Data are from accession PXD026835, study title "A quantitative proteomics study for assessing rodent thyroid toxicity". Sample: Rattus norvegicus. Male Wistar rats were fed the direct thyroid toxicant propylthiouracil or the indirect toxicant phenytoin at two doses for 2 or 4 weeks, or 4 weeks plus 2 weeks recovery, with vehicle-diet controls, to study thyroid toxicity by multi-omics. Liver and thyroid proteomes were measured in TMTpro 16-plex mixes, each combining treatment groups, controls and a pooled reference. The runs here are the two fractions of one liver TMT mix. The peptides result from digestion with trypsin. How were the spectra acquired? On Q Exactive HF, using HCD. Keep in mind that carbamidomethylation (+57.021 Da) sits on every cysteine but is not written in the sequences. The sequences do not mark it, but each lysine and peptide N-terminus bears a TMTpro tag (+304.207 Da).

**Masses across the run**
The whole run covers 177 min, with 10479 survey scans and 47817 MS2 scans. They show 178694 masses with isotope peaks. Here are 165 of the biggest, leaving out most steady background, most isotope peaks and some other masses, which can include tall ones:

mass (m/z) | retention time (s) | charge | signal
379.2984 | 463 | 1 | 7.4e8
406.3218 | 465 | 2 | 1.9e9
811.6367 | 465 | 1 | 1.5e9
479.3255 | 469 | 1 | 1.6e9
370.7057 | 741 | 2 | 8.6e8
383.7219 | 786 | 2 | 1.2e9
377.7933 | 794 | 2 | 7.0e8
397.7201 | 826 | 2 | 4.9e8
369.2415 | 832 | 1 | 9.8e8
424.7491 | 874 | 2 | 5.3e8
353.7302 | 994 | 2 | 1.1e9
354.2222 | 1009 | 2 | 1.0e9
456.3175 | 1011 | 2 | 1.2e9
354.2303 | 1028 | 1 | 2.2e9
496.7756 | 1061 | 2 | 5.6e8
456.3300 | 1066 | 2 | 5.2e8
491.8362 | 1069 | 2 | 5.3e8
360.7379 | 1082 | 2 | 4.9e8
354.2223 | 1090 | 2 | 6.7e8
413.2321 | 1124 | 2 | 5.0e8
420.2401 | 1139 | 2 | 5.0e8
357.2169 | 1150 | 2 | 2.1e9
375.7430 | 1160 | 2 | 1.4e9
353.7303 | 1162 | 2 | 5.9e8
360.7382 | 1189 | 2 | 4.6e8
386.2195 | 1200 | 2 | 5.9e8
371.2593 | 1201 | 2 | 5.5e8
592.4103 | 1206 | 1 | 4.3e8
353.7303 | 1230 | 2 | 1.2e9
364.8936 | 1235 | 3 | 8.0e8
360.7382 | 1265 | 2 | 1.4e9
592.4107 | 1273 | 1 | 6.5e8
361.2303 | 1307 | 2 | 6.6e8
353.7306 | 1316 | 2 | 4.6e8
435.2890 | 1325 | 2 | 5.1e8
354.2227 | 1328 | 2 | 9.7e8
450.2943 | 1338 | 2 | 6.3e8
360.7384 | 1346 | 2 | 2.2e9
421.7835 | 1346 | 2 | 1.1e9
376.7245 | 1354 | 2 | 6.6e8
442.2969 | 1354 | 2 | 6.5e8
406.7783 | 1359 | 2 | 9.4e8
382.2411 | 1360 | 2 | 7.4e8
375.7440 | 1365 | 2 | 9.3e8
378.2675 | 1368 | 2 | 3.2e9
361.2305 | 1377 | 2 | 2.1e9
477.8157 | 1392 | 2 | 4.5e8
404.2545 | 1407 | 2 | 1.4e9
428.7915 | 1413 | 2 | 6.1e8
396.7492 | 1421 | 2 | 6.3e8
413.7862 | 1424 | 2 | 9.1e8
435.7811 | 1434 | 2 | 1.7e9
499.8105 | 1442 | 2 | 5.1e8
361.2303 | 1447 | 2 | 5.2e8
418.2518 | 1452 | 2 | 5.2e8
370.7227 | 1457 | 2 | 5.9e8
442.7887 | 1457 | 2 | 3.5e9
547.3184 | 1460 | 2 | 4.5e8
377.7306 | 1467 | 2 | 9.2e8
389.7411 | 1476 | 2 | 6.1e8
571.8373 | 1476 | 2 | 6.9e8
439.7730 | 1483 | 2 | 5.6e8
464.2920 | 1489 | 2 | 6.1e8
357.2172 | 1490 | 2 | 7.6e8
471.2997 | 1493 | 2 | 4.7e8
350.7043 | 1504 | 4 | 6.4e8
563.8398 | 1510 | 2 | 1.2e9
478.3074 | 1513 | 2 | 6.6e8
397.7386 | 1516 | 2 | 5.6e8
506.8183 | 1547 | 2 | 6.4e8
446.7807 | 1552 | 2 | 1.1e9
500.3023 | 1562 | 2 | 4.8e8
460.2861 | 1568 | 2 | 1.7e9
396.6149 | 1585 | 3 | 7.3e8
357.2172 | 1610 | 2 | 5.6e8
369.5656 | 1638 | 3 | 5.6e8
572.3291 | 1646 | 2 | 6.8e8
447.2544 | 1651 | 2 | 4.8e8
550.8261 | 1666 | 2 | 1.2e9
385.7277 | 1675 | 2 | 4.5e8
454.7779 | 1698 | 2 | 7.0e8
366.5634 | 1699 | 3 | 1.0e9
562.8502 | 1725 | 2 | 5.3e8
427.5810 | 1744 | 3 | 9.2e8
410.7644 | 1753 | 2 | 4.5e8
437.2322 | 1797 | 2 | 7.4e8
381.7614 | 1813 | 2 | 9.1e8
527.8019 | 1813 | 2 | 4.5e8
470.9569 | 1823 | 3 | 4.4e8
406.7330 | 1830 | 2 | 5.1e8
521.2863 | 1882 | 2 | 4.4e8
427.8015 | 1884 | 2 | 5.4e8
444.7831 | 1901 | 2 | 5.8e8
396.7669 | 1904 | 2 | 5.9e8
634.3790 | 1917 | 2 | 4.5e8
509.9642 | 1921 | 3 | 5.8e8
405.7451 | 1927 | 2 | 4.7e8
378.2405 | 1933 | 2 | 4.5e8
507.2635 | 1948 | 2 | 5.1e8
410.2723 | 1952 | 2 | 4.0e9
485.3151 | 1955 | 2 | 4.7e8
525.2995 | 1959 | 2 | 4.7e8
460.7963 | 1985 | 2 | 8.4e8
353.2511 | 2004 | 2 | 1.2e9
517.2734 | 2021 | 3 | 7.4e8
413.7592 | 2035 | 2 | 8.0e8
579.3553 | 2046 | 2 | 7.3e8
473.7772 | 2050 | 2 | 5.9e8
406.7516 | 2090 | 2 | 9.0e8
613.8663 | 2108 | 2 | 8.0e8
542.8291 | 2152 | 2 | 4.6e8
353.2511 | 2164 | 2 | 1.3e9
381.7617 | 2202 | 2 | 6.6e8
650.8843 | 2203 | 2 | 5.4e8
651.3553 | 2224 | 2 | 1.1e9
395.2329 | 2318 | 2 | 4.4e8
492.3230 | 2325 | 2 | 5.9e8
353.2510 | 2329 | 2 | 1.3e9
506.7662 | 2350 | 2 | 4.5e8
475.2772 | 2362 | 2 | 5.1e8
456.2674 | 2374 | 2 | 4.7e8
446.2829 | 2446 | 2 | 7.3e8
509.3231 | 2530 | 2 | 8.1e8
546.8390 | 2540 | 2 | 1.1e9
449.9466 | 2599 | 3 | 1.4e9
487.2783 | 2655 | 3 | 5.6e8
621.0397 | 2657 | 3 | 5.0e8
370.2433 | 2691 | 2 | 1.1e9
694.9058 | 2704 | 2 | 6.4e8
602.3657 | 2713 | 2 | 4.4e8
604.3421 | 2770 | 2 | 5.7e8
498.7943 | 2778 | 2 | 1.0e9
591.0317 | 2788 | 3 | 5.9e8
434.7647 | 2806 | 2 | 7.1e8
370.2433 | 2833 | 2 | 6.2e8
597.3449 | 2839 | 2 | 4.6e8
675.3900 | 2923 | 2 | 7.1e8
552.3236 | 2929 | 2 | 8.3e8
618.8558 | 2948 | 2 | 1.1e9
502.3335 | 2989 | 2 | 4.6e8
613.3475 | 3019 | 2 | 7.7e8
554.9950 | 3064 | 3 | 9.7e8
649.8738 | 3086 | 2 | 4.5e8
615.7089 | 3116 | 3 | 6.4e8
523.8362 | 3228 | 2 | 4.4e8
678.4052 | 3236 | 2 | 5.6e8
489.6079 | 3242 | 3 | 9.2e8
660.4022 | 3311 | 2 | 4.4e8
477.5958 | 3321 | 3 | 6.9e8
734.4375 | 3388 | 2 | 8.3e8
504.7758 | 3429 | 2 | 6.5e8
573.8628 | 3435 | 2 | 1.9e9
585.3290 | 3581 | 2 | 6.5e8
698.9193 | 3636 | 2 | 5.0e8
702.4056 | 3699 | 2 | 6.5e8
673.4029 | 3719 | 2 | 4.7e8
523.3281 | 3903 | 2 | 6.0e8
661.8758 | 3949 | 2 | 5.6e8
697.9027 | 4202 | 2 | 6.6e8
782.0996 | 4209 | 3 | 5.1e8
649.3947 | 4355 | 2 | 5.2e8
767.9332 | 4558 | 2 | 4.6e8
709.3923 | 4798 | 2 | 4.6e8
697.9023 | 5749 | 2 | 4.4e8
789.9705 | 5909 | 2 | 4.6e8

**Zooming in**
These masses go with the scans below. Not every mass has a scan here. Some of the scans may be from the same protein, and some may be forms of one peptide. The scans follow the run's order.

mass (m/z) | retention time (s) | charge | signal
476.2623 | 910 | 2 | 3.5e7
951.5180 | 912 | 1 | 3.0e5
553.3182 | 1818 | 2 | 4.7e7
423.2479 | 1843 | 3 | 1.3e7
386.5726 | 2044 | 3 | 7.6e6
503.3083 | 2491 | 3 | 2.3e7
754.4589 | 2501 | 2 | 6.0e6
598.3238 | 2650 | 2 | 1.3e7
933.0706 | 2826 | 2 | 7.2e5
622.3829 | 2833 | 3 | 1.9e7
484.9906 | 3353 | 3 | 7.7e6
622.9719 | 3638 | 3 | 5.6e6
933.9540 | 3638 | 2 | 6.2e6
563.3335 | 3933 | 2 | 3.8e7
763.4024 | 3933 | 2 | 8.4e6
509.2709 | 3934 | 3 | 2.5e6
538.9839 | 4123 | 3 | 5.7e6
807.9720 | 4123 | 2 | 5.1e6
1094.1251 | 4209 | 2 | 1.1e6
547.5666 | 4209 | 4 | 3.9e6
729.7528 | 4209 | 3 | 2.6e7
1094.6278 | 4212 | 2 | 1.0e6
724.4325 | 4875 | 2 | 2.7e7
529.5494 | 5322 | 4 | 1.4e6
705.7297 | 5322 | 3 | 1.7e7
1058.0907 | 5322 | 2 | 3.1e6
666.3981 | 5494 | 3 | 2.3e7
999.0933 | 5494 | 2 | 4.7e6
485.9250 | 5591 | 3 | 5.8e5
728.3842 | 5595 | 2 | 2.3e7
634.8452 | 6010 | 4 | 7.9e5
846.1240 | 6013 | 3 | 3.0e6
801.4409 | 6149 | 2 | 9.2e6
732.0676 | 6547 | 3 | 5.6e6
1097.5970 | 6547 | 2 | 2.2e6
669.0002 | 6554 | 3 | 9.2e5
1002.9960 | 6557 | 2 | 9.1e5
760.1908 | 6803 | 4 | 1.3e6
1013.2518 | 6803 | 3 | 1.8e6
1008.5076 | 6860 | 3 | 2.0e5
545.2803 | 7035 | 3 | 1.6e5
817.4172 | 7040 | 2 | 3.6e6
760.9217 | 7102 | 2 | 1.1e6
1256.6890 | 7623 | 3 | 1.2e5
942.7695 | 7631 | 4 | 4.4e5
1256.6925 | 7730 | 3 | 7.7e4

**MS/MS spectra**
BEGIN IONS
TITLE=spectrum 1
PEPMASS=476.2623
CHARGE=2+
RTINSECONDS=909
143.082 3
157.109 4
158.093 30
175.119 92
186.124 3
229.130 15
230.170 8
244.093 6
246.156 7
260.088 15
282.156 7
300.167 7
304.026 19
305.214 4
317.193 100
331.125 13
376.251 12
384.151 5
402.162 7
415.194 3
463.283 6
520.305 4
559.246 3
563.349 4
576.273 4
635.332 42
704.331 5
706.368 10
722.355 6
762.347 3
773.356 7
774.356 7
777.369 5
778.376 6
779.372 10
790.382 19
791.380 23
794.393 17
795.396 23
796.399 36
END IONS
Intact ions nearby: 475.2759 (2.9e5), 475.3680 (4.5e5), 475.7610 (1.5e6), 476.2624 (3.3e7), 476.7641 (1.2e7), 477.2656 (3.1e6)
Plausible peptides: {"ASGDAAR": "99%"}
Interpreted peaks: y3+ = 317.193, y1+ = 175.119, b4+ = 635.332, y1-NH3+ = 158.093, y2-NH3+ = 229.130, internal-SGD = 260.088, internal-SGDA = 331.125, b1+ = 376.251, b5+ = 706.368, y2+ = 246.156, y3-NH3+ = 300.167, internal-GDA = 244.093, b2+ = 463.283, y1-H2O+ = 157.109, tag ion = 305.214, y6+ = 576.273, b3+ = 520.305, internal-AA = 143.082, y6-NH3+ = 559.246, y4-NH3+ = 415.194

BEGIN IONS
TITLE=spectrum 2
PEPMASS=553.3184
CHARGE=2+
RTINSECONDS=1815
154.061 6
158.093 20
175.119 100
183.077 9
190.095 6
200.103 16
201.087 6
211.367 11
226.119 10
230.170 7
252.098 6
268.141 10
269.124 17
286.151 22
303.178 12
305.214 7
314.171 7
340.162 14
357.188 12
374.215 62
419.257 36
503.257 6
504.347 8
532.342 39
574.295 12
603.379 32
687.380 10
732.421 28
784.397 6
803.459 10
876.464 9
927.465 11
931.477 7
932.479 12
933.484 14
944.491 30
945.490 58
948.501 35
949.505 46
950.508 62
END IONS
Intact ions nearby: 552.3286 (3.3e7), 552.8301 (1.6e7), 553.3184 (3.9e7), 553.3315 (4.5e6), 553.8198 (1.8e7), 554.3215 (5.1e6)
Plausible peptides: {"NLAEAQR": "99%"}
Interpreted peaks: y1+ = 175.119, y3+ = 374.215, b2+ = 532.342, b1+ = 419.257, b3+ = 603.379, b4+ = 732.421, y2-NH3+ = 286.151, y1-NH3+ = 158.093, internal-AQ = 200.103, y3-NH3+ = 357.188, y2+ = 303.178, y5+ = 574.295, y6+ = 687.380, b5+ = 803.459, internal-AE-H2O = 183.077, a2+ = 504.347, tag ion = 305.214, internal-LAE = 314.171, internal-AE = 201.087, y4+ = 503.257

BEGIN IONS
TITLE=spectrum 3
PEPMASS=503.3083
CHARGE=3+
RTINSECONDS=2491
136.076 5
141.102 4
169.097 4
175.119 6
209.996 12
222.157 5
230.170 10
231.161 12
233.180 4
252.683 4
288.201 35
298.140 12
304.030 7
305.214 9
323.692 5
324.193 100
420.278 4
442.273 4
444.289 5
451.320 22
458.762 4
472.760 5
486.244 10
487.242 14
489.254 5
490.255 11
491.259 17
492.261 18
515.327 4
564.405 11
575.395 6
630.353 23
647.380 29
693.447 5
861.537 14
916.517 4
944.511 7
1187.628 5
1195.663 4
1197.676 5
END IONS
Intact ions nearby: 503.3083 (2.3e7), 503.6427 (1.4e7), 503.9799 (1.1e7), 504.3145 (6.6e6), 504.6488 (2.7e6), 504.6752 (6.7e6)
Plausible peptides: {"RADPAELK": "99%"}
Interpreted peaks: b3++ = 324.193, b3+ = 647.380, b3-NH3+ = 630.353, y1+ = 451.320, y5+ = 861.537, b1++ = 231.161, internal-PAE = 298.140, y2+ = 564.405, tag ion = 305.214, b6+ = 944.511, b6++ = 472.760, y3+ = 693.447, b2-NH3+ = 515.327, internal-PA = 169.097, a6+ = 916.517, internal-PA-CO = 141.102

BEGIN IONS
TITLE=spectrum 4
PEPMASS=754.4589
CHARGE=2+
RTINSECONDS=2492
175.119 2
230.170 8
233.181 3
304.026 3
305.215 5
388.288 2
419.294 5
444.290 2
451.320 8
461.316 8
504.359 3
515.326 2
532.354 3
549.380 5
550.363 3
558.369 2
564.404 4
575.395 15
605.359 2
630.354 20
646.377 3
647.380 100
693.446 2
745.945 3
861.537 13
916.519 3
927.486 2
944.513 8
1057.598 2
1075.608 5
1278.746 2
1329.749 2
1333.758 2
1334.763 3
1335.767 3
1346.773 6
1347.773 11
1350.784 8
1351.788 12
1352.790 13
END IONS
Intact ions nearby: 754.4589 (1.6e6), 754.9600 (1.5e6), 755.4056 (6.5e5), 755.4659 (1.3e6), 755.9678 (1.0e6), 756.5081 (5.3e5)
Same neutral mass as scan 3, at another charge and at about the same time. The peaks in common include that scan's b3+, b6+, y1+, y2+, y3+ and y5+.
Plausible peptides: {"RADPAELK": "99%"}
Interpreted peaks: b3+ = 647.380, b3-NH3+ = 630.354, y5+ = 861.537, y1+ = 451.320, b1+ = 461.316, b6+ = 944.513, tag ion = 305.215, y2+ = 564.404, b2+ = 532.354, a6+ = 916.519, a2+ = 504.359, precursor-NH3++ = 745.945, b6-NH3+ = 927.486, b2-NH3+ = 515.326, b7+ = 1057.598, y3+ = 693.446

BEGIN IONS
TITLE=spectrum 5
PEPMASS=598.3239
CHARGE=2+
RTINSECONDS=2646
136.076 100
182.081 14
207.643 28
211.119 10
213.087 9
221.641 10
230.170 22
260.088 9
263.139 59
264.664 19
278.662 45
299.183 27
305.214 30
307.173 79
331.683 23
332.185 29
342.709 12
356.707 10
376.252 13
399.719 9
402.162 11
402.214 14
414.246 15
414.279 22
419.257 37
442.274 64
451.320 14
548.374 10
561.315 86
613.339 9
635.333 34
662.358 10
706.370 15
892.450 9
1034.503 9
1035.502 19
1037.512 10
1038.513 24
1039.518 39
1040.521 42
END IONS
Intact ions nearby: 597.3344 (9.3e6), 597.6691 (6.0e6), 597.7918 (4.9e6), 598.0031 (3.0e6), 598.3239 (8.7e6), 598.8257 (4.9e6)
Relative to scan 1, the neutral mass is about 244.12 Da heavier. Recurring here: that scan's b1+, b4+ and b5+. Moved by the same mass: scan 1's y3+ to 561.315 (y5+ here).
Plausible peptides: {"ASGDAARPF": "98%"}
Interpreted peaks: y5+ = 561.315, y2+ = 263.139, b4+ = 635.333, tag ion = 305.214, internal-AAR = 299.183, b5+ = 706.370, y3-NH3+ = 402.214, b1+ = 376.252, internal-SGD = 260.088

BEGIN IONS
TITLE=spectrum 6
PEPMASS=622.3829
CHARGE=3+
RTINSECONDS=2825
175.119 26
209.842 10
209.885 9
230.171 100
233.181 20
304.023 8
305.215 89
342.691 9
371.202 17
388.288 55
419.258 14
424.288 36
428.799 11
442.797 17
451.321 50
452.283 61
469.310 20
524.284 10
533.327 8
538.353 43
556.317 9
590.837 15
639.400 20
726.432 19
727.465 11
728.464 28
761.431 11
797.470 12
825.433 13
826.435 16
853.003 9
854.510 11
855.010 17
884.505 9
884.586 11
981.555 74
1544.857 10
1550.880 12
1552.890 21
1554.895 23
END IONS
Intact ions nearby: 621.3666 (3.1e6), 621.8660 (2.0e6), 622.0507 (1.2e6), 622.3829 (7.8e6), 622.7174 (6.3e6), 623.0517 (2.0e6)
Plausible peptides: {"FKPSASTSK": "99%"}
Interpreted peaks: tag ion = 305.215, y7+ = 981.555, b1+ = 452.283, y1+ = 451.321, y2+ = 538.353, a1+ = 424.288, y3+ = 639.400, y4+ = 726.432, b2++ = 442.797, y5+ = 797.470, b2+ = 884.586, y6+ = 884.505

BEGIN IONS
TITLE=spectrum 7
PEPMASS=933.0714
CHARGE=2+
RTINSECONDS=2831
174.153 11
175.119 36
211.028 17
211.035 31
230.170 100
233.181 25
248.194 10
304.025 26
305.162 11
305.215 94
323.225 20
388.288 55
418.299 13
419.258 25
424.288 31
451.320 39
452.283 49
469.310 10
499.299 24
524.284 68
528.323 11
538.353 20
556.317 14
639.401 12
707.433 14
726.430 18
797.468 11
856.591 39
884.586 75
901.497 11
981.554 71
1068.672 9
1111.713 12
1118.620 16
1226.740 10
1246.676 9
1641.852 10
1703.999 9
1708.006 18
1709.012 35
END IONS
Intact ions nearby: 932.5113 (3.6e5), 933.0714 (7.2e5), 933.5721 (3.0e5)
The same neutral mass as scan 6, at another charge and at about the same time. The peaks in common include that scan's b1+, b2+, y1+, y2+, y3+, y4+, y5+ and y7+.
Plausible peptides: {"FKPSASTSK": "99%"}
Interpreted peaks: tag ion = 305.215, b2+ = 884.586, y7+ = 981.554, b1+ = 452.283, y1+ = 451.320, a2+ = 856.591, a1+ = 424.288, y2+ = 538.353, y4+ = 726.430, y8++ = 707.433, y3+ = 639.401, y5+ = 797.468, b6+ = 1226.740, b4+ = 1068.672

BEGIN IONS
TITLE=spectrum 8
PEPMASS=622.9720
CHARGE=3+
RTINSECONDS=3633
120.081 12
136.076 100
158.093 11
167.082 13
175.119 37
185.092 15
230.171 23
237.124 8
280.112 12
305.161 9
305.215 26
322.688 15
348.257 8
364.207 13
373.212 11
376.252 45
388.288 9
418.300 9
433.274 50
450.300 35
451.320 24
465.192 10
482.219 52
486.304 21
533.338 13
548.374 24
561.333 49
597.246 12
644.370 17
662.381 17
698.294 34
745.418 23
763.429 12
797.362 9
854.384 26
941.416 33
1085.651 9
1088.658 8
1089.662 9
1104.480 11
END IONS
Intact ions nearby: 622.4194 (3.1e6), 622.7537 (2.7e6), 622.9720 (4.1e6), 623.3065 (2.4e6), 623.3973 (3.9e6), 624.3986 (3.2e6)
Plausible peptides: {"AGQTTYSGVTDCFR": "99%"}
Interpreted peaks: Imm-Y = 136.076, y3+ = 482.219, b2+ = 433.274, b3+ = 561.333, b1+ = 376.252, y1+ = 175.119, y5+ = 698.294, y8+ = 941.416, y7+ = 854.384, tag ion = 305.215, b5-H2O+ = 745.418, b4-H2O+ = 644.370, b4+ = 662.381, a3+ = 533.338, y4+ = 597.246, Imm-F = 120.081, b5+ = 763.429, y1-NH3+ = 158.093, y9+ = 1104.480, y3-NH3+ = 465.192, y2-NH3+ = 305.161, y6+ = 797.362, a1+ = 348.257

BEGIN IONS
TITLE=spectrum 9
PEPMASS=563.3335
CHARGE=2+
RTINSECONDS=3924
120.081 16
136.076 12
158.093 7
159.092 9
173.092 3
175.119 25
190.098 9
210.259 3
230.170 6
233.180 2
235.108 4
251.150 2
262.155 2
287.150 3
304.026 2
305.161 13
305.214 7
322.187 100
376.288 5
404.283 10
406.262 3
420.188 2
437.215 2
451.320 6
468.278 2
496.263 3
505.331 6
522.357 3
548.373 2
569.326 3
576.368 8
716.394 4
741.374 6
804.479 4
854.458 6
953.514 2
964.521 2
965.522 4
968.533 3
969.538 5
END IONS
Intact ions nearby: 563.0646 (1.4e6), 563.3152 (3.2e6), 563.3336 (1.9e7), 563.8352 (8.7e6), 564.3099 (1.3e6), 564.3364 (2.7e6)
Plausible peptides: {"VTAIDFR": "99%"}
Interpreted peaks: y2+ = 322.187, y1+ = 175.119, Imm-F = 120.081, y2-NH3+ = 305.161, b1+ = 404.283, b3+ = 576.368, tag ion = 305.214, y1-NH3+ = 158.093, b2+ = 505.331, a1+ = 376.288, b5+ = 804.479, internal-TA = 173.092, y3-NH3+ = 420.188, y3+ = 437.215, a3+ = 548.373

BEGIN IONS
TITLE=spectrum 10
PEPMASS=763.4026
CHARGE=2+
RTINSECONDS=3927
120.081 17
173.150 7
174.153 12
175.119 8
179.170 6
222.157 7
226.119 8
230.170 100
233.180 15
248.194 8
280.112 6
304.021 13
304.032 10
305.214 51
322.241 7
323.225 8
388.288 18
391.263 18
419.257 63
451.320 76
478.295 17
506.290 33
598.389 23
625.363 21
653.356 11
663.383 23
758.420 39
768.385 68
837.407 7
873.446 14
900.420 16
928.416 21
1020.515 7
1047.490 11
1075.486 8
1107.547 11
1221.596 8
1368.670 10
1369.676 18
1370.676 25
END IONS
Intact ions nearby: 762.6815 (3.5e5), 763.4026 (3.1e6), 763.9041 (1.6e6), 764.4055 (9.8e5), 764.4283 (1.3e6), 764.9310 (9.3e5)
Plausible peptides: {"NSFDCFK": "99%"}
Interpreted peaks: y1+ = 451.320, b4+ = 768.385, b1+ = 419.257, tag ion = 305.214, y3+ = 758.420, b2+ = 506.290, y2+ = 598.389, b5+ = 928.416, a3+ = 625.363, a1+ = 391.263, a2+ = 478.295, Imm-F = 120.081, a5+ = 900.420, y4+ = 873.446, y6+ = 1107.547, a6+ = 1047.490, b3+ = 653.356, b6+ = 1075.486, y5+ = 1020.515

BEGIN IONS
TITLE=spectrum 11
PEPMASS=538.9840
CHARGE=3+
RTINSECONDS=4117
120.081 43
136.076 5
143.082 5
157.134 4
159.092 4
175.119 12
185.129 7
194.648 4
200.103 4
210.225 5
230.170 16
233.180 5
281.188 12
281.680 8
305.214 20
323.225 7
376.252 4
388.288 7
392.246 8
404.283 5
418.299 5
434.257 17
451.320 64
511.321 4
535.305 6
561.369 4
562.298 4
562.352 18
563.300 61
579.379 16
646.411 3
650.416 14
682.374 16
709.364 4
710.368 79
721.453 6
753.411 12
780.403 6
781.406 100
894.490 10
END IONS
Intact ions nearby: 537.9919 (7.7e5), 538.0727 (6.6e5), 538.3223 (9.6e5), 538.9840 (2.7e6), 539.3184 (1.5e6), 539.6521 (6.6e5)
Plausible peptides: {"EEFALAAQK": "99%"}
Interpreted peaks: b4+ = 781.406, b3+ = 710.368, y1+ = 451.320, b2+ = 563.300, Imm-F = 120.081, tag ion = 305.214, y2-NH3+ = 562.352, b1+ = 434.257, a3+ = 682.374, y2+ = 579.379, y3+ = 650.416, a4+ = 753.411, b5+ = 894.490, y2-NH3++ = 281.680, internal-AL = 185.129, a2+ = 535.305, y4+ = 721.453, internal-AA = 143.082, internal-AL-CO = 157.134, y2-H2O+ = 561.369, internal-AQ = 200.103

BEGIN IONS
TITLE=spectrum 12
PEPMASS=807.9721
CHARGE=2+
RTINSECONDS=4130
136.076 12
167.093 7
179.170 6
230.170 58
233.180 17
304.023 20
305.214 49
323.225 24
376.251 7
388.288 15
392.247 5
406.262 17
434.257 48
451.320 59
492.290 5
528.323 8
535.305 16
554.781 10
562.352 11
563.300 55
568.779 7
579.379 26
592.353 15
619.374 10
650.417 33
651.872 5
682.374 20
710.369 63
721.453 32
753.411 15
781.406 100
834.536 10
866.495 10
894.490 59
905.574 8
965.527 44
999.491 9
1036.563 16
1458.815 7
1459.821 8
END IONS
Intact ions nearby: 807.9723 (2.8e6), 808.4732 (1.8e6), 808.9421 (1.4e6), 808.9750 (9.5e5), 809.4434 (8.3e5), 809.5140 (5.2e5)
Same neutral mass as scan 11, at another charge and at about the same time. The peaks in common include scan 11's b2+, b3+, b4+, b5+, y1+, y2+, y3+ and y4+.
Plausible peptides: {"EEFALAAQK": "99%"}
Interpreted peaks: b4+ = 781.406, b3+ = 710.369, y1+ = 451.320, b5+ = 894.490, b2+ = 563.300, tag ion = 305.214, b1+ = 434.257, b6+ = 965.527, y3+ = 650.417, y4+ = 721.453, y2+ = 579.379, a3+ = 682.374, a1+ = 406.262, a2+ = 535.305, b7+ = 1036.563, a4+ = 753.411, y2-NH3+ = 562.352, y5+ = 834.536, a5+ = 866.495, y6+ = 905.574

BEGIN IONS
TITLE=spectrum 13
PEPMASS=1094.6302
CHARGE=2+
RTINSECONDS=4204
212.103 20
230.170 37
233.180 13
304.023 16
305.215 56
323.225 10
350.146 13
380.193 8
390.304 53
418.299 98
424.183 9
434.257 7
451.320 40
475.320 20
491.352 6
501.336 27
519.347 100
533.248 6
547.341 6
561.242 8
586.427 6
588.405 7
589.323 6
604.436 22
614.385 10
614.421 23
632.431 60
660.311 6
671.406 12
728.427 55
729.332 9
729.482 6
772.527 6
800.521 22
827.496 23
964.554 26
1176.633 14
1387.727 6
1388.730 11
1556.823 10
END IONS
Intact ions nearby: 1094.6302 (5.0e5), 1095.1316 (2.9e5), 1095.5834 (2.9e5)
Plausible peptides: {"ITLPAPNPDHVGGYK isolated at M+1": "99%"}
Interpreted peaks: b2+ = 519.347, b1+ = 418.299, b3+ = 632.431, tag ion = 305.215, y4+ = 728.427, a1+ = 390.304, y1+ = 451.320, b2-H2O+ = 501.336, y6+ = 964.554, b3-H2O+ = 614.421, y5+ = 827.496, b5+ = 800.521, a3+ = 604.436, internal-PN = 212.103, y8+ = 1176.633, internal-PDH = 350.146, y3+ = 671.406, y10+ isotope = 1388.730, y2+ = 614.385, internal-PNPD = 424.183, internal-PNPDH = 561.242, internal-PAPN = 380.193, y10+ = 1387.727, b4+ = 729.482, internal-PNPDHV = 660.311, a5+ = 772.527, a2+ = 491.352

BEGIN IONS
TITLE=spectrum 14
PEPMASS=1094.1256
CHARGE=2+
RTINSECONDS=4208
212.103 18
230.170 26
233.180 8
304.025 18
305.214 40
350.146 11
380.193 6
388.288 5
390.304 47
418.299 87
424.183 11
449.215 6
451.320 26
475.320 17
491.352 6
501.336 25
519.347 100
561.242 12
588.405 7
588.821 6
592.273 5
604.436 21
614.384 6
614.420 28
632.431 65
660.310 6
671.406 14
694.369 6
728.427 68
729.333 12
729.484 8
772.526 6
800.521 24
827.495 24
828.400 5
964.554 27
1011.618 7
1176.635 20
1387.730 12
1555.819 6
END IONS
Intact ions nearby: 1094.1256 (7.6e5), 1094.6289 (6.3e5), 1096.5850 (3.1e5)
Plausible peptides: {"ITLPAPNPDHVGGYK": "99%"}
Interpreted peaks: b2+ = 519.347, b1+ = 418.299, y4+ = 728.427, b3+ = 632.431, a1+ = 390.304, tag ion = 305.214, b3-H2O+ = 614.420, y6+ = 964.554, y1+ = 451.320, b2-H2O+ = 501.336, b5+ = 800.521, y5+ = 827.495, a3+ = 604.436, y8+ = 1176.635, internal-PN = 212.103, y3+ = 671.406, y10+ = 1387.730, internal-PNPDH = 561.242, internal-PDH = 350.146, internal-PNPD = 424.183, b4+ = 729.484, b7+ = 1011.618, y2+ = 614.384, a2+ = 491.352, internal-PAPN = 380.193, internal-PNPDHV = 660.310, a5+ = 772.526, internal-PDHV = 449.215, y12+ = 1555.819, y8++ = 588.821, y10++ = 694.369, internal-PAPNPD = 592.273

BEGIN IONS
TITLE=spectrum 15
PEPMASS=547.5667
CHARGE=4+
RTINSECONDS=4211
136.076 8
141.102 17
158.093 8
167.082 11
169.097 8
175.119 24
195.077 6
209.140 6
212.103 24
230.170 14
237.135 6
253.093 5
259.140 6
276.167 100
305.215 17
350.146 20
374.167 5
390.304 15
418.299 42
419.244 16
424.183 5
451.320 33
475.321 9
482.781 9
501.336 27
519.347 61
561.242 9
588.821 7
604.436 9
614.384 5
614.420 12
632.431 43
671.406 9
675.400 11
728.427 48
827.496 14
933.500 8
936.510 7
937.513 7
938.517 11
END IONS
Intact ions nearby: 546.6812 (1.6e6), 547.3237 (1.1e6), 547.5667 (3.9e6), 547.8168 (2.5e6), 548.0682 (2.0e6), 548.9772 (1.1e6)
The same neutral mass as scan 14, in a different charge state and at about the same time. Recurring here: that scan's b2+, b3+, y1+, y2+, y3+, y4+, y5+ and y8++.
Plausible peptides: {"ITLPAPNPDHVGGYK": "99%"}
Interpreted peaks: b2+ = 519.347, y4+ = 728.427, b3+ = 632.431, b1+ = 418.299, y1+ = 451.320, b2-H2O+ = 501.336, internal-PN = 212.103, internal-PDH = 350.146, tag ion = 305.215, internal-PA-CO = 141.102, a1+ = 390.304, y5+ = 827.496, b3-H2O+ = 614.420, a3+ = 604.436, y6++ = 482.781, internal-PNPDH = 561.242, y3+ = 671.406, Imm-Y = 136.076, internal-PA = 169.097, y8++ = 588.821, internal-HV = 237.135, internal-HV-CO = 209.140, y2+ = 614.384, internal-DH = 253.093, internal-PNPD = 424.183

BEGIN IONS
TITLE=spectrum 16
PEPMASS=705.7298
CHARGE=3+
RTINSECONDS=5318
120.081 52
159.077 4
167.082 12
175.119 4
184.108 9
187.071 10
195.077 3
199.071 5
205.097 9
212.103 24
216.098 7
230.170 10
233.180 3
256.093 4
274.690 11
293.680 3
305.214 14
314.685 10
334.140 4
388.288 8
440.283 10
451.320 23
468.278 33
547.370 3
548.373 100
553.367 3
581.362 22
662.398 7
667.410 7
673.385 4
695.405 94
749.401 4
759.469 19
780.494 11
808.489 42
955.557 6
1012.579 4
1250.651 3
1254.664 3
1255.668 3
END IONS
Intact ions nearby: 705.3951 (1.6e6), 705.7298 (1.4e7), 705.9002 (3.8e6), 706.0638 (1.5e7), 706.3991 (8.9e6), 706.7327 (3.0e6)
Plausible peptides: {"YLNIFGESQPNPK": "99%"}
Interpreted peaks: y2+ = 548.373, b3+ = 695.405, Imm-F = 120.081, b4+ = 808.489, b1+ = 468.278, internal-PN = 212.103, y1+ = 451.320, b2+ = 581.362, y4+ = 759.469, tag ion = 305.214, y2++ = 274.690, a4+ = 780.494, internal-GE = 187.071, a1+ = 440.283, internal-PN-CO = 184.108, internal-FG = 205.097, a3+ = 667.410, internal-SQ = 216.098, b5+ = 955.557, internal-FGE = 334.140, internal-GE-CO = 159.077, b6+ = 1012.579, a2+ = 553.367

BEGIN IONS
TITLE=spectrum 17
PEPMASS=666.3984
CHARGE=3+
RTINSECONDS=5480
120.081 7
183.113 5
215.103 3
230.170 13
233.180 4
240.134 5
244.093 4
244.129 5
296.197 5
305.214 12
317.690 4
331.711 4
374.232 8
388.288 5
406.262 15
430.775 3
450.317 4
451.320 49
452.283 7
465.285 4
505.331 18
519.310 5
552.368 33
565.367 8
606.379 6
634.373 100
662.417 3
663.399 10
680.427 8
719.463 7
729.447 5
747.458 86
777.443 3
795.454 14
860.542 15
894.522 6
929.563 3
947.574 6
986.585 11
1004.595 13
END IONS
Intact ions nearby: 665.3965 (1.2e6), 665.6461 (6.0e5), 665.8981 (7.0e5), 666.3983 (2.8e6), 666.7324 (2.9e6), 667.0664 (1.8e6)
Plausible peptides: {"TVELLSGVVDQTK": "99%"}
Interpreted peaks: b3+ = 634.373, b4+ = 747.458, y1+ = 451.320, y2+ = 552.368, b2+ = 505.331, b1+ = 406.262, b5+ = 860.542, y4+ = 795.454, b7+ = 1004.595, tag ion = 305.214, b7-H2O+ = 986.585, y3-NH3+ = 663.399, y3+ = 680.427, a4+ = 719.463, a3+ = 606.379, y5+ = 894.522, b6+ = 947.574, internal-SGV = 244.129, b4-H2O+ = 729.447, y3-H2O++ = 331.711, internal-DQ = 244.093, y3-H2O+ = 662.417, internal-VD = 215.103, b6-H2O+ = 929.563, y4-H2O+ = 777.443

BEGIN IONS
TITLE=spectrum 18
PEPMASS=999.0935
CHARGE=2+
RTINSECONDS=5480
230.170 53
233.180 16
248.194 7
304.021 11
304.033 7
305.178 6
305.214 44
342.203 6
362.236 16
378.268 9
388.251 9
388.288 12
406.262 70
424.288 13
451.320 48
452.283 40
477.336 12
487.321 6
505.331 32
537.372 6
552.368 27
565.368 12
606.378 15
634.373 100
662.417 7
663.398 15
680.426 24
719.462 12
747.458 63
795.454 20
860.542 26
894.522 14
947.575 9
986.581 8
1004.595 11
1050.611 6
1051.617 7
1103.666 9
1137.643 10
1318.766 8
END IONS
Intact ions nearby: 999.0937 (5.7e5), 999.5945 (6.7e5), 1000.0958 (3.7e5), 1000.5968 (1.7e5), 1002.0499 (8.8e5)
The same neutral mass as scan 17, in a different charge state and at about the same time. Recurring here: scan 17's b5+, b6+, b7+, y1+, y2+, y3+, y4+ and y5+.
Plausible peptides: {"TVELLSGVVDQTK": "99%"}
Interpreted peaks: b3+ = 634.373, b1+ = 406.262, b4+ = 747.458, y1+ = 451.320, tag ion = 305.214, b2+ = 505.331, y2+ = 552.368, b5+ = 860.542, y3+ = 680.426, y4+ = 795.454, a3+ = 606.378, y3-NH3+ = 663.398, y5+ = 894.522, a4+ = 719.462, a2+ = 477.336, b7+ = 1004.595, y8+ = 1137.643, a1+ = 378.268, b8+ = 1103.666, b6+ = 947.575, b7-H2O+ = 986.581, y3-H2O+ = 662.417, y7+ isotope = 1051.617, y7+ = 1050.611, internal-VEL = 342.203, b2-H2O+ = 487.321

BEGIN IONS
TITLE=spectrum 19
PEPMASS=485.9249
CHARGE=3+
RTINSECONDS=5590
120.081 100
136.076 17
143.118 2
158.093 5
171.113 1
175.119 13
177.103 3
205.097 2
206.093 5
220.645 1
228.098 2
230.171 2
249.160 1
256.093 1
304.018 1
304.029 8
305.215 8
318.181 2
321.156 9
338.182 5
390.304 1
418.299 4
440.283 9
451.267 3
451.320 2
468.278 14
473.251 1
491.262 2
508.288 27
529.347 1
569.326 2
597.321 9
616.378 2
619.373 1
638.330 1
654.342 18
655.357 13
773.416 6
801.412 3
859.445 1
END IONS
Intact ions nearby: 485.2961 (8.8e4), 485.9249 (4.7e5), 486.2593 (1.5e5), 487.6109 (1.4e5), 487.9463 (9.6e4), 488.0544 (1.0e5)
Plausible peptides: {"YEGFFGLYR": "99%"}
Interpreted peaks: Imm-F = 120.081, y4+ = 508.288, b3+ = 654.342, Imm-Y = 136.076, b1+ = 468.278, y1+ = 175.119, y5+ = 655.357, b2+ = 597.321, y2-NH3+ = 321.156, a1+ = 440.283, tag ion = 305.215, a4+ = 773.416, y1-NH3+ = 158.093, y2+ = 338.182, y3+ = 451.267, internal-GF-CO = 177.103, b4+ = 801.412, internal-GF = 205.097, internal-GL-CO = 143.118, internal-FGL = 318.181, y4-NH3+ = 491.262, a2+ = 569.326, y5-NH3+ = 638.330, y7+ = 859.445, internal-GL = 171.113

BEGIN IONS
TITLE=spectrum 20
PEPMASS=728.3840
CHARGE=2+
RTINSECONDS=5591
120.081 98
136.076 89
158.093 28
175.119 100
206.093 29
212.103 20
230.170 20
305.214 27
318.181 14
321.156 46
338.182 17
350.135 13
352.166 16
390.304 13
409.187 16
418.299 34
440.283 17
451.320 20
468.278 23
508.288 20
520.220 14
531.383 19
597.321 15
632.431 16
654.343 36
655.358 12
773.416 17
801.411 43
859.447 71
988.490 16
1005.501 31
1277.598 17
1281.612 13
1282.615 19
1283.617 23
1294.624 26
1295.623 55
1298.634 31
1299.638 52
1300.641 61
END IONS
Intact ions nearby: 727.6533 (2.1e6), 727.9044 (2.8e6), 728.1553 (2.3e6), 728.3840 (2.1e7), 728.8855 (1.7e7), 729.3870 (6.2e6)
Same neutral mass as scan 19, at another charge and at about the same time. The peaks in common include scan 19's b2+, b3+, b4+, y1+, y2+, y4+, y5+ and y7+.
Plausible peptides: {"YEGFFGLYR": "99%"}
Interpreted peaks: y1+ = 175.119, Imm-F = 120.081, Imm-Y = 136.076, y7+ = 859.447, y2-NH3+ = 321.156, b4+ = 801.411, b3+ = 654.343, b6+ = 1005.501, y1-NH3+ = 158.093, tag ion = 305.214, b1+ = 468.278, y4+ = 508.288, a4+ = 773.416, a1+ = 440.283, y2+ = 338.182, internal-GFF = 352.166, internal-GFFG = 409.187, y8+ = 988.490, b2+ = 597.321, internal-FGL = 318.181, y5+ = 655.358

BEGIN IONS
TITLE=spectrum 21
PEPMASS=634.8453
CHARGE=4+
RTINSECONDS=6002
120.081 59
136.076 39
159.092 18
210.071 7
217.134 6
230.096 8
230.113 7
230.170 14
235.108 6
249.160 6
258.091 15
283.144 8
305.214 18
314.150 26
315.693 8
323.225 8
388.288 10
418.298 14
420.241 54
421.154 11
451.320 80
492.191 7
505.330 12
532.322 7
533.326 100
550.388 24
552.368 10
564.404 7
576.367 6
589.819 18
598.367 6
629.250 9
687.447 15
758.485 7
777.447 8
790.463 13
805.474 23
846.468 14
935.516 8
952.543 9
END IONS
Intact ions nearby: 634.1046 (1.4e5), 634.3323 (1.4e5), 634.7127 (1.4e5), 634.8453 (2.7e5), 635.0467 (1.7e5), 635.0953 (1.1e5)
Plausible peptides: {"DIPFSAIYFPCYAHVK": "99%"}
Interpreted peaks: b2+ = 533.326, y1+ = 451.320, Imm-F = 120.081, b1+ = 420.241, Imm-Y = 136.076, y2+ = 550.388, tag ion = 305.214, y7++ = 589.819, internal-PC = 258.091, y3+ = 687.447, b5-H2O+ = 846.468, a2+ = 505.330, internal-PCY = 421.154, internal-PCYAH = 629.250, internal-PC-CO = 230.096, b6+ = 935.516, b4+ = 777.447, y4+ = 758.485, internal-PCYA = 492.191, internal-FS = 235.108

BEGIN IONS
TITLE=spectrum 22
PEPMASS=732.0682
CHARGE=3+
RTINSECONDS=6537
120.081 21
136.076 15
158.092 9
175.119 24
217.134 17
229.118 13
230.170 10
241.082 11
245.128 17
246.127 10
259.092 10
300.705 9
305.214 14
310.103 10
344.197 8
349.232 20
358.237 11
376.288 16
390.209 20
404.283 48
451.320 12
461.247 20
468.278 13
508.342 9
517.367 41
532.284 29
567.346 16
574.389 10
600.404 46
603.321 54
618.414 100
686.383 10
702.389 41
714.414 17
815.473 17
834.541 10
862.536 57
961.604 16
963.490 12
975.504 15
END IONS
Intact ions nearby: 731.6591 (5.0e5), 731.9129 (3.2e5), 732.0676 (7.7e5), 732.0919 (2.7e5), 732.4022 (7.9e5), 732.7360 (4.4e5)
Plausible peptides: {"VLTPFVEECLVAAAGGTR": "99%"}
Interpreted peaks: b3+ = 618.414, b5+ = 862.536, y7+ = 603.321, b1+ = 404.283, b3-H2O+ = 600.404, y8+ = 702.389, b2+ = 517.367, y6+ = 532.284, y1+ = 175.119, Imm-F = 120.081, y5+ = 461.247, y4+ = 390.209, y9+ = 815.473, internal-PF-CO = 217.134, internal-PF = 245.128, b6+ = 961.604, a1+ = 376.288, y10+ = 975.504, tag ion = 305.214, internal-VE = 229.118, internal-EE-H2O = 241.082, a5+ = 834.541, internal-EE = 259.092, y1-NH3+ = 158.092, internal-PFV = 344.197

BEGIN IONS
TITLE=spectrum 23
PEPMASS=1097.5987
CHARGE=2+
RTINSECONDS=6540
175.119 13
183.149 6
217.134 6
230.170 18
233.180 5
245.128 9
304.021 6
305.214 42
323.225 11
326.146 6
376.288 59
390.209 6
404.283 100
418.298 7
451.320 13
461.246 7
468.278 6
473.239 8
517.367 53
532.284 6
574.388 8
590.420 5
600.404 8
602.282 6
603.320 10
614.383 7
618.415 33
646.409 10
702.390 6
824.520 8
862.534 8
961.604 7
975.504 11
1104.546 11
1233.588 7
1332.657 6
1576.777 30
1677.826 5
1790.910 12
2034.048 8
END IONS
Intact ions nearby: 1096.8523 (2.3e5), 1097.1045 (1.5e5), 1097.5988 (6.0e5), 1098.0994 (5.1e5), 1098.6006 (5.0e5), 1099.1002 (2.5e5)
The same neutral mass as scan 22, in a different charge state and at about the same time. The peaks in common include that scan's b6+, y1+, y4+, y5+, y6+, y7+, y8+ and y10+.
Plausible peptides: {"VLTPFVEECLVAAAGGTR": "99%"}
Interpreted peaks: b1+ = 404.283, a1+ = 376.288, b2+ = 517.367, tag ion = 305.214, b3+ = 618.415, y15+ = 1576.777, y1+ = 175.119, y17+ = 1790.910, y11+ = 1104.546, y10+ = 975.504, y7+ = 603.320, internal-PF = 245.128, internal-PFVE = 473.239, b3-H2O+ = 600.404, b5+ = 862.534, y12+ = 1233.588, b6+ = 961.604, y5+ = 461.246, y6+ = 532.284, internal-PF-CO = 217.134, y13+ = 1332.657, internal-PFVEE = 602.282, y8+ = 702.390, y4+ = 390.209, y16+ = 1677.826, a3+ = 590.420

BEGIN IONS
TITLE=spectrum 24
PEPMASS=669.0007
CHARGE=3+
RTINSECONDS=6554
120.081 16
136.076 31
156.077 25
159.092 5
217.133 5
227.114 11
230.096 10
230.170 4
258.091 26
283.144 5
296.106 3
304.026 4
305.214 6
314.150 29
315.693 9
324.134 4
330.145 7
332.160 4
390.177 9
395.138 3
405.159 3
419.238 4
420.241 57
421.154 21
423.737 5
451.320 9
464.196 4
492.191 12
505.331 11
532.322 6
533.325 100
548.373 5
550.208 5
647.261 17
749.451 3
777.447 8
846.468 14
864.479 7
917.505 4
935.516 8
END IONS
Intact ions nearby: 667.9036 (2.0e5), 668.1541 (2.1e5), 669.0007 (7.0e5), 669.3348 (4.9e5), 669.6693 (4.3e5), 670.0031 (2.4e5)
Compared with scan 21, this peptide measures about 531.37 Da lighter. The peaks in common include scan 21's b1+, b2+, b4+ and b6+. Shifted by that mass, divided by the ion's charge: scan 21's y3+ to 156.077 (y1+ here), y4+ to 227.114 (y2+ here), y7++ to 324.134 (y5++ here).
Plausible peptides: {"DIPFSAIYFPCYAH": "99%"}
Interpreted peaks: b2+ = 533.325, b1+ = 420.241, Imm-Y = 136.076, internal-PFS-H2O = 314.150, internal-PC = 258.091, y1+ = 156.077, internal-PCY = 421.154, y5+ = 647.261, Imm-F = 120.081, b5-H2O+ = 846.468, internal-PCYA = 492.191, a2+ = 505.331, y2+ = 227.114, internal-PC-CO = 230.096, y3+ = 390.177, b6+ = 935.516, b4+ = 777.447, b5+ = 864.479, tag ion = 305.214, y4+ = 550.208, b6-H2O+ = 917.505, y5++ = 324.134, internal-PFS = 332.160, a4+ = 749.451, internal-CYA = 395.138, internal-FPC = 405.159

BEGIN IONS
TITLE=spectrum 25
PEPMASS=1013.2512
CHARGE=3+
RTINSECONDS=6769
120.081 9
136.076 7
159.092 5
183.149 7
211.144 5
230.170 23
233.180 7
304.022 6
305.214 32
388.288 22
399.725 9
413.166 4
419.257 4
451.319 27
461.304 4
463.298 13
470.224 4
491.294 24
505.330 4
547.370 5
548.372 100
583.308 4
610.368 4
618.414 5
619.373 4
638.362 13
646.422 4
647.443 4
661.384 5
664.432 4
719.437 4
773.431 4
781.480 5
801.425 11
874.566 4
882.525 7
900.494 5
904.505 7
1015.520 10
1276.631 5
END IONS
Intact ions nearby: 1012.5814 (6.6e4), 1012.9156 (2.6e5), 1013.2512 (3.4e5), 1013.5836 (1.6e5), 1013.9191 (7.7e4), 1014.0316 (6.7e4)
Plausible peptides: {"WFYVDFGGVKPVGSELVPK isolated at M+1": "99%"}
Interpreted peaks: y2+ = 548.372, tag ion = 305.214, y1+ = 451.319, b1+ = 491.294, b2+ = 638.362, a1+ = 463.298, b3+ = 801.425, b5+ = 1015.520, Imm-F = 120.081, Imm-Y = 136.076, b10++ = 904.505, b4+ = 900.494, Imm-W = 159.092, b8+ = 1276.631, y3+ = 647.443, internal-PVGSEL = 583.308, internal-PVGSE = 470.224, a3+ = 773.431, a2+ = 610.368, internal-GGVK = 646.422

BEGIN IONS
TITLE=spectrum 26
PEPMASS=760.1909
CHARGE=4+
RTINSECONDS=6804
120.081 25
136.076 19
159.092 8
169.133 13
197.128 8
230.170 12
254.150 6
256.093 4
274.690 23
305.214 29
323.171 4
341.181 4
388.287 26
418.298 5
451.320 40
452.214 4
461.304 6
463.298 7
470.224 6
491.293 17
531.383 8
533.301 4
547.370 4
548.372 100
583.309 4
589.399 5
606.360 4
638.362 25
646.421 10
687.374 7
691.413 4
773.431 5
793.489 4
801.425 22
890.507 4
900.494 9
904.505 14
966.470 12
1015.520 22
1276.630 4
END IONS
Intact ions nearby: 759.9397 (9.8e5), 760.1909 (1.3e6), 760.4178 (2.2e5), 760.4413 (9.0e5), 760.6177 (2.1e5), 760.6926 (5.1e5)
Plausible peptides: {"WFYVDFGGVKPVGSELVPK isolated at M+1": "99%"}
Interpreted peaks: y2+ = 548.372, y1+ = 451.320, tag ion = 305.214, b2+ = 638.362, Imm-F = 120.081, y2++ = 274.690, b5+ = 1015.520, b3+ = 801.425, Imm-Y = 136.076, b1+ = 491.293, b10++ = 904.505, internal-PV-CO = 169.133, internal-GGVK = 646.421, b4+ = 900.494, Imm-W = 159.092, internal-PV = 197.128, a1+ = 463.298, internal-PVGSE = 470.224, internal-PVG = 254.150, internal-GVK = 589.399, a3+ = 773.431, b8+ = 1276.630, internal-PVGS = 341.181, internal-PVGSEL = 583.309

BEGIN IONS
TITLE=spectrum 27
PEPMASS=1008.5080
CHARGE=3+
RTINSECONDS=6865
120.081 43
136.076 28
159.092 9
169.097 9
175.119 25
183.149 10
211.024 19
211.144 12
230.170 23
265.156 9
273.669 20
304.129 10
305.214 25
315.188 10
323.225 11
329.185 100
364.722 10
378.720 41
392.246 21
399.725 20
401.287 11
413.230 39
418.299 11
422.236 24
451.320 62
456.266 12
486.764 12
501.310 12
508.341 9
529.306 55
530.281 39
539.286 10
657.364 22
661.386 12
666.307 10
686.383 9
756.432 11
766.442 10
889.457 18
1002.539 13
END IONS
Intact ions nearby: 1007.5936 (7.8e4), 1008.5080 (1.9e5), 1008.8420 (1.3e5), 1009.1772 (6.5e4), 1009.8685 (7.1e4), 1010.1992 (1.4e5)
Plausible peptides: {"SHQVSFSYFN[Deamidated]GFNSLLNNMELIR isolated at M+1": "80%", "SHQVSFSYFNGFN[Deamidated]SLLNNMELIR isolated at M+1": "5%"}
Interpreted peaks for the first candidate: b3++ = 329.185, b2+ = 529.306, Imm-F = 120.081, b4++ = 378.720, b7-H2O++ = 530.281, b5-H2O++ = 413.230, Imm-Y = 136.076, y1+ = 175.119, tag ion = 305.214, b5++ = 422.236, b3+ = 657.364, b1+ = 392.246, y7+ = 889.457, y8+ = 1002.539, b6-H2O++ = 486.764, a2+ = 501.310, b4+ = 756.432, y3+ = 401.287, b7++ = 539.286, b2++ = 265.156

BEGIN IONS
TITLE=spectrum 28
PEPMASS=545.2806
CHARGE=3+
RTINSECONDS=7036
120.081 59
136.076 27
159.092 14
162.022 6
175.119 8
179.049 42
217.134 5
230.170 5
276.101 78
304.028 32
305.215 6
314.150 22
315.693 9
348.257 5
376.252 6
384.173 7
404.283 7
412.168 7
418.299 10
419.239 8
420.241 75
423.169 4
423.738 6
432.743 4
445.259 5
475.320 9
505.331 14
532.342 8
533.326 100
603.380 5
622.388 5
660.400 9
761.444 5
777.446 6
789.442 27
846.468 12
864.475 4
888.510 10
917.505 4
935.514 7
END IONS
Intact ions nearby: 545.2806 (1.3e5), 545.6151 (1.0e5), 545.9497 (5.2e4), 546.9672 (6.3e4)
Compared with scan 24, this peptide measures about 371.16 Da lighter. Shared peaks include scan 24's b1+, b2+, b4+, b5+ and b6+. Moved by the same mass: scan 24's y4+ to 179.049 (y1+ here), y5+ to 276.101 (y2+ here).
Plausible peptides: {"DIPFSAIYFPC": "99%"}
Interpreted peaks: b2+ = 533.326, y2+ = 276.101, b1+ = 420.241, Imm-F = 120.081, y1+ = 179.049, Imm-Y = 136.076, a2+ = 505.331, b5-H2O+ = 846.468, b6+ = 935.514, b4+ = 777.446, tag ion = 305.215, b5+ = 864.475, b6-H2O+ = 917.505, y3+ = 423.169

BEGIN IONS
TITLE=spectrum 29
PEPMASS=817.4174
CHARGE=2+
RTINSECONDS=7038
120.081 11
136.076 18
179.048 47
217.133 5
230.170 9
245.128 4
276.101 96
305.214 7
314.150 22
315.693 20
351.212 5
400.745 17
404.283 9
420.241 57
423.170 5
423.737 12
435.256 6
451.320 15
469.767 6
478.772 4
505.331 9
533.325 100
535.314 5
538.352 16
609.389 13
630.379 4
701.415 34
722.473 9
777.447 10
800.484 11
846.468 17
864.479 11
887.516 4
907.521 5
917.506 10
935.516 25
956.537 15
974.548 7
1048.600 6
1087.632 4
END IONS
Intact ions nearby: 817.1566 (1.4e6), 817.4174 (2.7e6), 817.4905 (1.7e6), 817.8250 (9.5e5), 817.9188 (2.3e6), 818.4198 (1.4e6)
Same neutral mass as scan 28, at another charge and at about the same time. The peaks in common include that scan's b1+, b2+, b4+, b5+, b6+, y1+, y2+ and y3+.
Plausible peptides: {"DIPFSAIYFPC": "99%"}
Interpreted peaks: b2+ = 533.325, y2+ = 276.101, b1+ = 420.241, y1+ = 179.048, b6+ = 935.516, Imm-Y = 136.076, b5-H2O+ = 846.468, b5+ = 864.479, Imm-F = 120.081, b6-H2O+ = 917.506, b4+ = 777.447, a2+ = 505.331, tag ion = 305.214, b7+ = 1048.600, internal-PF-CO = 217.133, y3+ = 423.170, a6+ = 907.521, internal-PF = 245.128, b3+ = 630.379

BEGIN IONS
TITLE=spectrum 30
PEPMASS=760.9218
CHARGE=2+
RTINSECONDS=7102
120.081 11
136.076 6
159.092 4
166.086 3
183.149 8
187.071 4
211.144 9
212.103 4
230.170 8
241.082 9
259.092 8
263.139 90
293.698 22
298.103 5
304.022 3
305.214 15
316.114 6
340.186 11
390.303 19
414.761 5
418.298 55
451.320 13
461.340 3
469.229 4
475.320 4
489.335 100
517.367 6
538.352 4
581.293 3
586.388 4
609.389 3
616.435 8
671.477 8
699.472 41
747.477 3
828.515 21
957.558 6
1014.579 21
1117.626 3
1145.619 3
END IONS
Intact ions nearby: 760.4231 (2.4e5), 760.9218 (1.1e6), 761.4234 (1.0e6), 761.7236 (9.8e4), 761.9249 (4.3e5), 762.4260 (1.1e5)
Plausible peptides: {"IAPLEEGMLPF": "99%"}
Interpreted peaks: b2+ = 489.335, y2+ = 263.139, b1+ = 418.298, b4+ = 699.472, b7+ = 1014.579, b5+ = 828.515, a1+ = 390.303, tag ion = 305.214, Imm-F = 120.081, internal-PLE = 340.186, internal-EE-H2O = 241.082, internal-PL = 211.144, internal-PL-CO = 183.149, a4+ = 671.477, internal-EE = 259.092, b6+ = 957.558, internal-EEG = 316.114, internal-EEG-H2O = 298.103, internal-EG = 187.071, b3+ = 586.388, internal-PLEE = 469.229, a2+ = 461.340, a8+ = 1117.626, b8+ = 1145.619, y1+ = 166.086

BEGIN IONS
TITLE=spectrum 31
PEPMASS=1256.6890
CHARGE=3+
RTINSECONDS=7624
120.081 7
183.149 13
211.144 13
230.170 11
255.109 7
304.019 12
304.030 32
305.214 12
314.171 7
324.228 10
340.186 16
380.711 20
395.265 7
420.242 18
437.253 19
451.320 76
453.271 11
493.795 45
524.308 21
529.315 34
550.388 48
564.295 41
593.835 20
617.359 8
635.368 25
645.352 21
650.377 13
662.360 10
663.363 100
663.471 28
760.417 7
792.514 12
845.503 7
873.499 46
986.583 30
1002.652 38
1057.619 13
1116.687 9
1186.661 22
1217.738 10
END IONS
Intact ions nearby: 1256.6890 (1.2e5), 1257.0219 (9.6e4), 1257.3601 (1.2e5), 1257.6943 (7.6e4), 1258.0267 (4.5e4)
Plausible peptides: {"DGSVPLLAEIFAGGCAGGSQVIFTNPLEIVK": "99%"}
Interpreted peaks: b4+ = 663.363, y1+ = 451.320, y2+ = 550.388, b6+ = 873.499, b3+ = 564.295, y6+ = 1002.652, b7+ = 986.583, y3+ = 663.471, a4+ = 635.368, b9+ = 1186.661, b4-H2O+ = 645.352, internal-PLLAE = 524.308, b1+ = 420.242, internal-PLE = 340.186, internal-PL-CO = 183.149, b8+ = 1057.619, internal-PL = 211.144, tag ion = 305.214, y4+ = 792.514, internal-PLEI = 453.271, internal-PLL = 324.228, y8+ = 1217.738, y7+ = 1116.687, a6+ = 845.503, b5+ = 760.417, internal-PLLA = 395.265, Imm-F = 120.081, internal-LAE = 314.171

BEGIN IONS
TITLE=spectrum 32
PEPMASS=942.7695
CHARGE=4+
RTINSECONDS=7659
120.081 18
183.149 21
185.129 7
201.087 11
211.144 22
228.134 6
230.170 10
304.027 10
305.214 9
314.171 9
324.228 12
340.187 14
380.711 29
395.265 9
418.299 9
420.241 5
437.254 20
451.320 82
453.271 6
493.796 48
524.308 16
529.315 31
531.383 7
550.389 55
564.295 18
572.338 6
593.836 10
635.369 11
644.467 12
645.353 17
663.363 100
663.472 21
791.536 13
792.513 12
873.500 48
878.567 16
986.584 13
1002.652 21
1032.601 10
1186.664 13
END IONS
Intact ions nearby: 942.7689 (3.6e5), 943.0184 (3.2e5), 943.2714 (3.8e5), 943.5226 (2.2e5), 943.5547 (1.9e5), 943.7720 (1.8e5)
Same neutral mass as scan 31, at another charge. Shared peaks include that scan's b6+, b7+, b9+, y1+, y2+, y3+, y4+ and y6+.
Plausible peptides: {"DGSVPLLAEIFAGGCAGGSQVIFTNPLEIVK": "90%"}
Interpreted peaks: b4+ = 663.363, y1+ = 451.320, y2+ = 550.389, b6+ = 873.500, internal-PL = 211.144, y3+ = 663.472, internal-PL-CO = 183.149, y6+ = 1002.652, b3+ = 564.295, Imm-F = 120.081, b4-H2O+ = 645.353, internal-PLLAE = 524.308, internal-PLE = 340.187, b9+ = 1186.664, b7+ = 986.584, internal-PLL = 324.228, y4+ = 792.513, internal-AE = 201.087, a4+ = 635.369, internal-PLLA = 395.265, tag ion = 305.214, internal-LAE = 314.171, internal-LA = 185.129, internal-QV = 228.134, internal-PLEI = 453.271, b1+ = 420.241

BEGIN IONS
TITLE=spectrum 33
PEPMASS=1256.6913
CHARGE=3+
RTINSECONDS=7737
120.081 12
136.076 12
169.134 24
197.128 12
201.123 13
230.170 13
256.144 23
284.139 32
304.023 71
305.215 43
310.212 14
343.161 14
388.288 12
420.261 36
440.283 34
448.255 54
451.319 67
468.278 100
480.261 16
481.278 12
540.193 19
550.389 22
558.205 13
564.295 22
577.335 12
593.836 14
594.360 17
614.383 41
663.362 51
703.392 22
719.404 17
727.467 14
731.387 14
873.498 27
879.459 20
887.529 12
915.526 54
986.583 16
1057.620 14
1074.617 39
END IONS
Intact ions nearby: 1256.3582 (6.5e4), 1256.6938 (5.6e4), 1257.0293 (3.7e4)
The same neutral mass as scan 32, at another charge. The peaks in common include scan 32's b3+, b4+, b6+, b7+, y1+ and y2+.
Plausible peptides: {"DGSVPLLAEIFAGGCAGGSQVIFTNPLEIVK": "60%"}
Interpreted peaks: y1+ = 451.319, b4+ = 663.362, tag ion = 305.215, b6+ = 873.498, y2+ = 550.389, b3+ = 564.295, b7+ = 986.583, internal-VPL = 310.212, b8+ = 1057.620, Imm-F = 120.081, y13-H2O++ = 887.529

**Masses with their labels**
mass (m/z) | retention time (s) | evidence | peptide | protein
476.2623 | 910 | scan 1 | ASGDAAR | Slc25a13
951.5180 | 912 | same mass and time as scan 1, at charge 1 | ASGDAAR | Slc25a13
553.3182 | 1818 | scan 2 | NLAEAQR | Slc25a13
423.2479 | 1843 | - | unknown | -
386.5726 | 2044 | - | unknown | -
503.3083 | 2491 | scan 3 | RADPAELK | Slc25a13
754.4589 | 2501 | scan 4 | RADPAELK | Slc25a13
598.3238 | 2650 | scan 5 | ASGDAARPF | Slc25a13
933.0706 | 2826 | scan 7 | FKPSASTSK | Slc25a13
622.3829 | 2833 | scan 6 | FKPSASTSK | Slc25a13
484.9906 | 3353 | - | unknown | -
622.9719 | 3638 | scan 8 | AGQTTYSGVTDCFR | Slc25a13
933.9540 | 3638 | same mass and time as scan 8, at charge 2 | AGQTTYSGVTDCFR | Slc25a13
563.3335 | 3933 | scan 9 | VTAIDFR | Slc25a13
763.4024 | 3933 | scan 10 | NSFDCFK | Slc25a13 (or a close relative)
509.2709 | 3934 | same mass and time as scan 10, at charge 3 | NSFDCFK | Slc25a13 (or a close relative)
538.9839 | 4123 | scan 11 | EEFALAAQK | Slc25a13
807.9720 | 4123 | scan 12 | EEFALAAQK | Slc25a13
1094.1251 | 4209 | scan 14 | ITLPAPNPDHVGGYK | Slc25a13
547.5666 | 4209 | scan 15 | ITLPAPNPDHVGGYK | Slc25a13
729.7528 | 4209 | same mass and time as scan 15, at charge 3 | ITLPAPNPDHVGGYK | Slc25a13
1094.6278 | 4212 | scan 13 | ITLPAPNPDHVGGYK isolated at M+1 | Slc25a13
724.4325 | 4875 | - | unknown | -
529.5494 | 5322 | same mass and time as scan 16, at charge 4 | YLNIFGESQPNPK | Slc25a13
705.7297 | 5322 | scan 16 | YLNIFGESQPNPK | Slc25a13
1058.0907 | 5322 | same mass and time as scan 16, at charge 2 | YLNIFGESQPNPK | Slc25a13
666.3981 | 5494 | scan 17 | TVELLSGVVDQTK | Slc25a13
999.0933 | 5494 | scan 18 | TVELLSGVVDQTK | Slc25a13
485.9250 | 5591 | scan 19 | YEGFFGLYR | Slc25a13 (or a close relative)
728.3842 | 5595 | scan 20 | YEGFFGLYR | Slc25a13 (or a close relative)
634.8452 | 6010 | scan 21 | DIPFSAIYFPCYAHVK | Slc25a13
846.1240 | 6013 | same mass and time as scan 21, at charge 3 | DIPFSAIYFPCYAHVK | Slc25a13
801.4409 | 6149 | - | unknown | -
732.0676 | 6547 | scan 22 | VLTPFVEECLVAAAGGTR | Slc25a13
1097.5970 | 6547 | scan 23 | VLTPFVEECLVAAAGGTR | Slc25a13
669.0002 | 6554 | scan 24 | DIPFSAIYFPCYAH | Slc25a13
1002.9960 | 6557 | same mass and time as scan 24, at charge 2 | DIPFSAIYFPCYAH | Slc25a13
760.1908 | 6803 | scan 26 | WFYVDFGGVKPVGSELVPK isolated at M+1 | Slc25a13
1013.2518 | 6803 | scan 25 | WFYVDFGGVKPVGSELVPK isolated at M+1 | Slc25a13
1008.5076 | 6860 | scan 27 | SHQVSFSYFN[Deamidated]GFNSLLNNMELIR isolated at M+1 (uncertain) | Slc25a13
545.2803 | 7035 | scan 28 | DIPFSAIYFPC | Slc25a13
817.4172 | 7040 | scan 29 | DIPFSAIYFPC | Slc25a13
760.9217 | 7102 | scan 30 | IAPLEEGMLPF | Slc25a13
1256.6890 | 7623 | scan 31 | DGSVPLLAEIFAGGCAGGSQVIFTNPLEIVK | Slc25a13
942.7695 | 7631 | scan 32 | DGSVPLLAEIFAGGCAGGSQVIFTNPLEIVK | Slc25a13
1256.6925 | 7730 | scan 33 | DGSVPLLAEIFAGGCAGGSQVIFTNPLEIVK (uncertain) | Slc25a13, if the peptide is right

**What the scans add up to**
- Scans 1, 2, 3, 4, 5, 6, 7, 8, 9, 10, 11, 12, 13, 14, 15, 16, 17, 18, 19, 20, 21, 22, 23, 24, 25, 26, 27, 28, 29, 30, 31 and 32: 21 peptides of Electrogenic aspartate/glutamate antiporter SLC25A13, mitochondrial (Slc25a13, F1LZW6). These scans cover residues 11-18, 44-69, 178-184, 194-234, 252-260, 293-310, 314-322, 374-380, 385-393, 424-454, 494-509, 555-568, 607-625, 628-642 and 662-670 of its 676 residues. 2 of the peptides could also come from a close relative. Scan 33 may belong here too.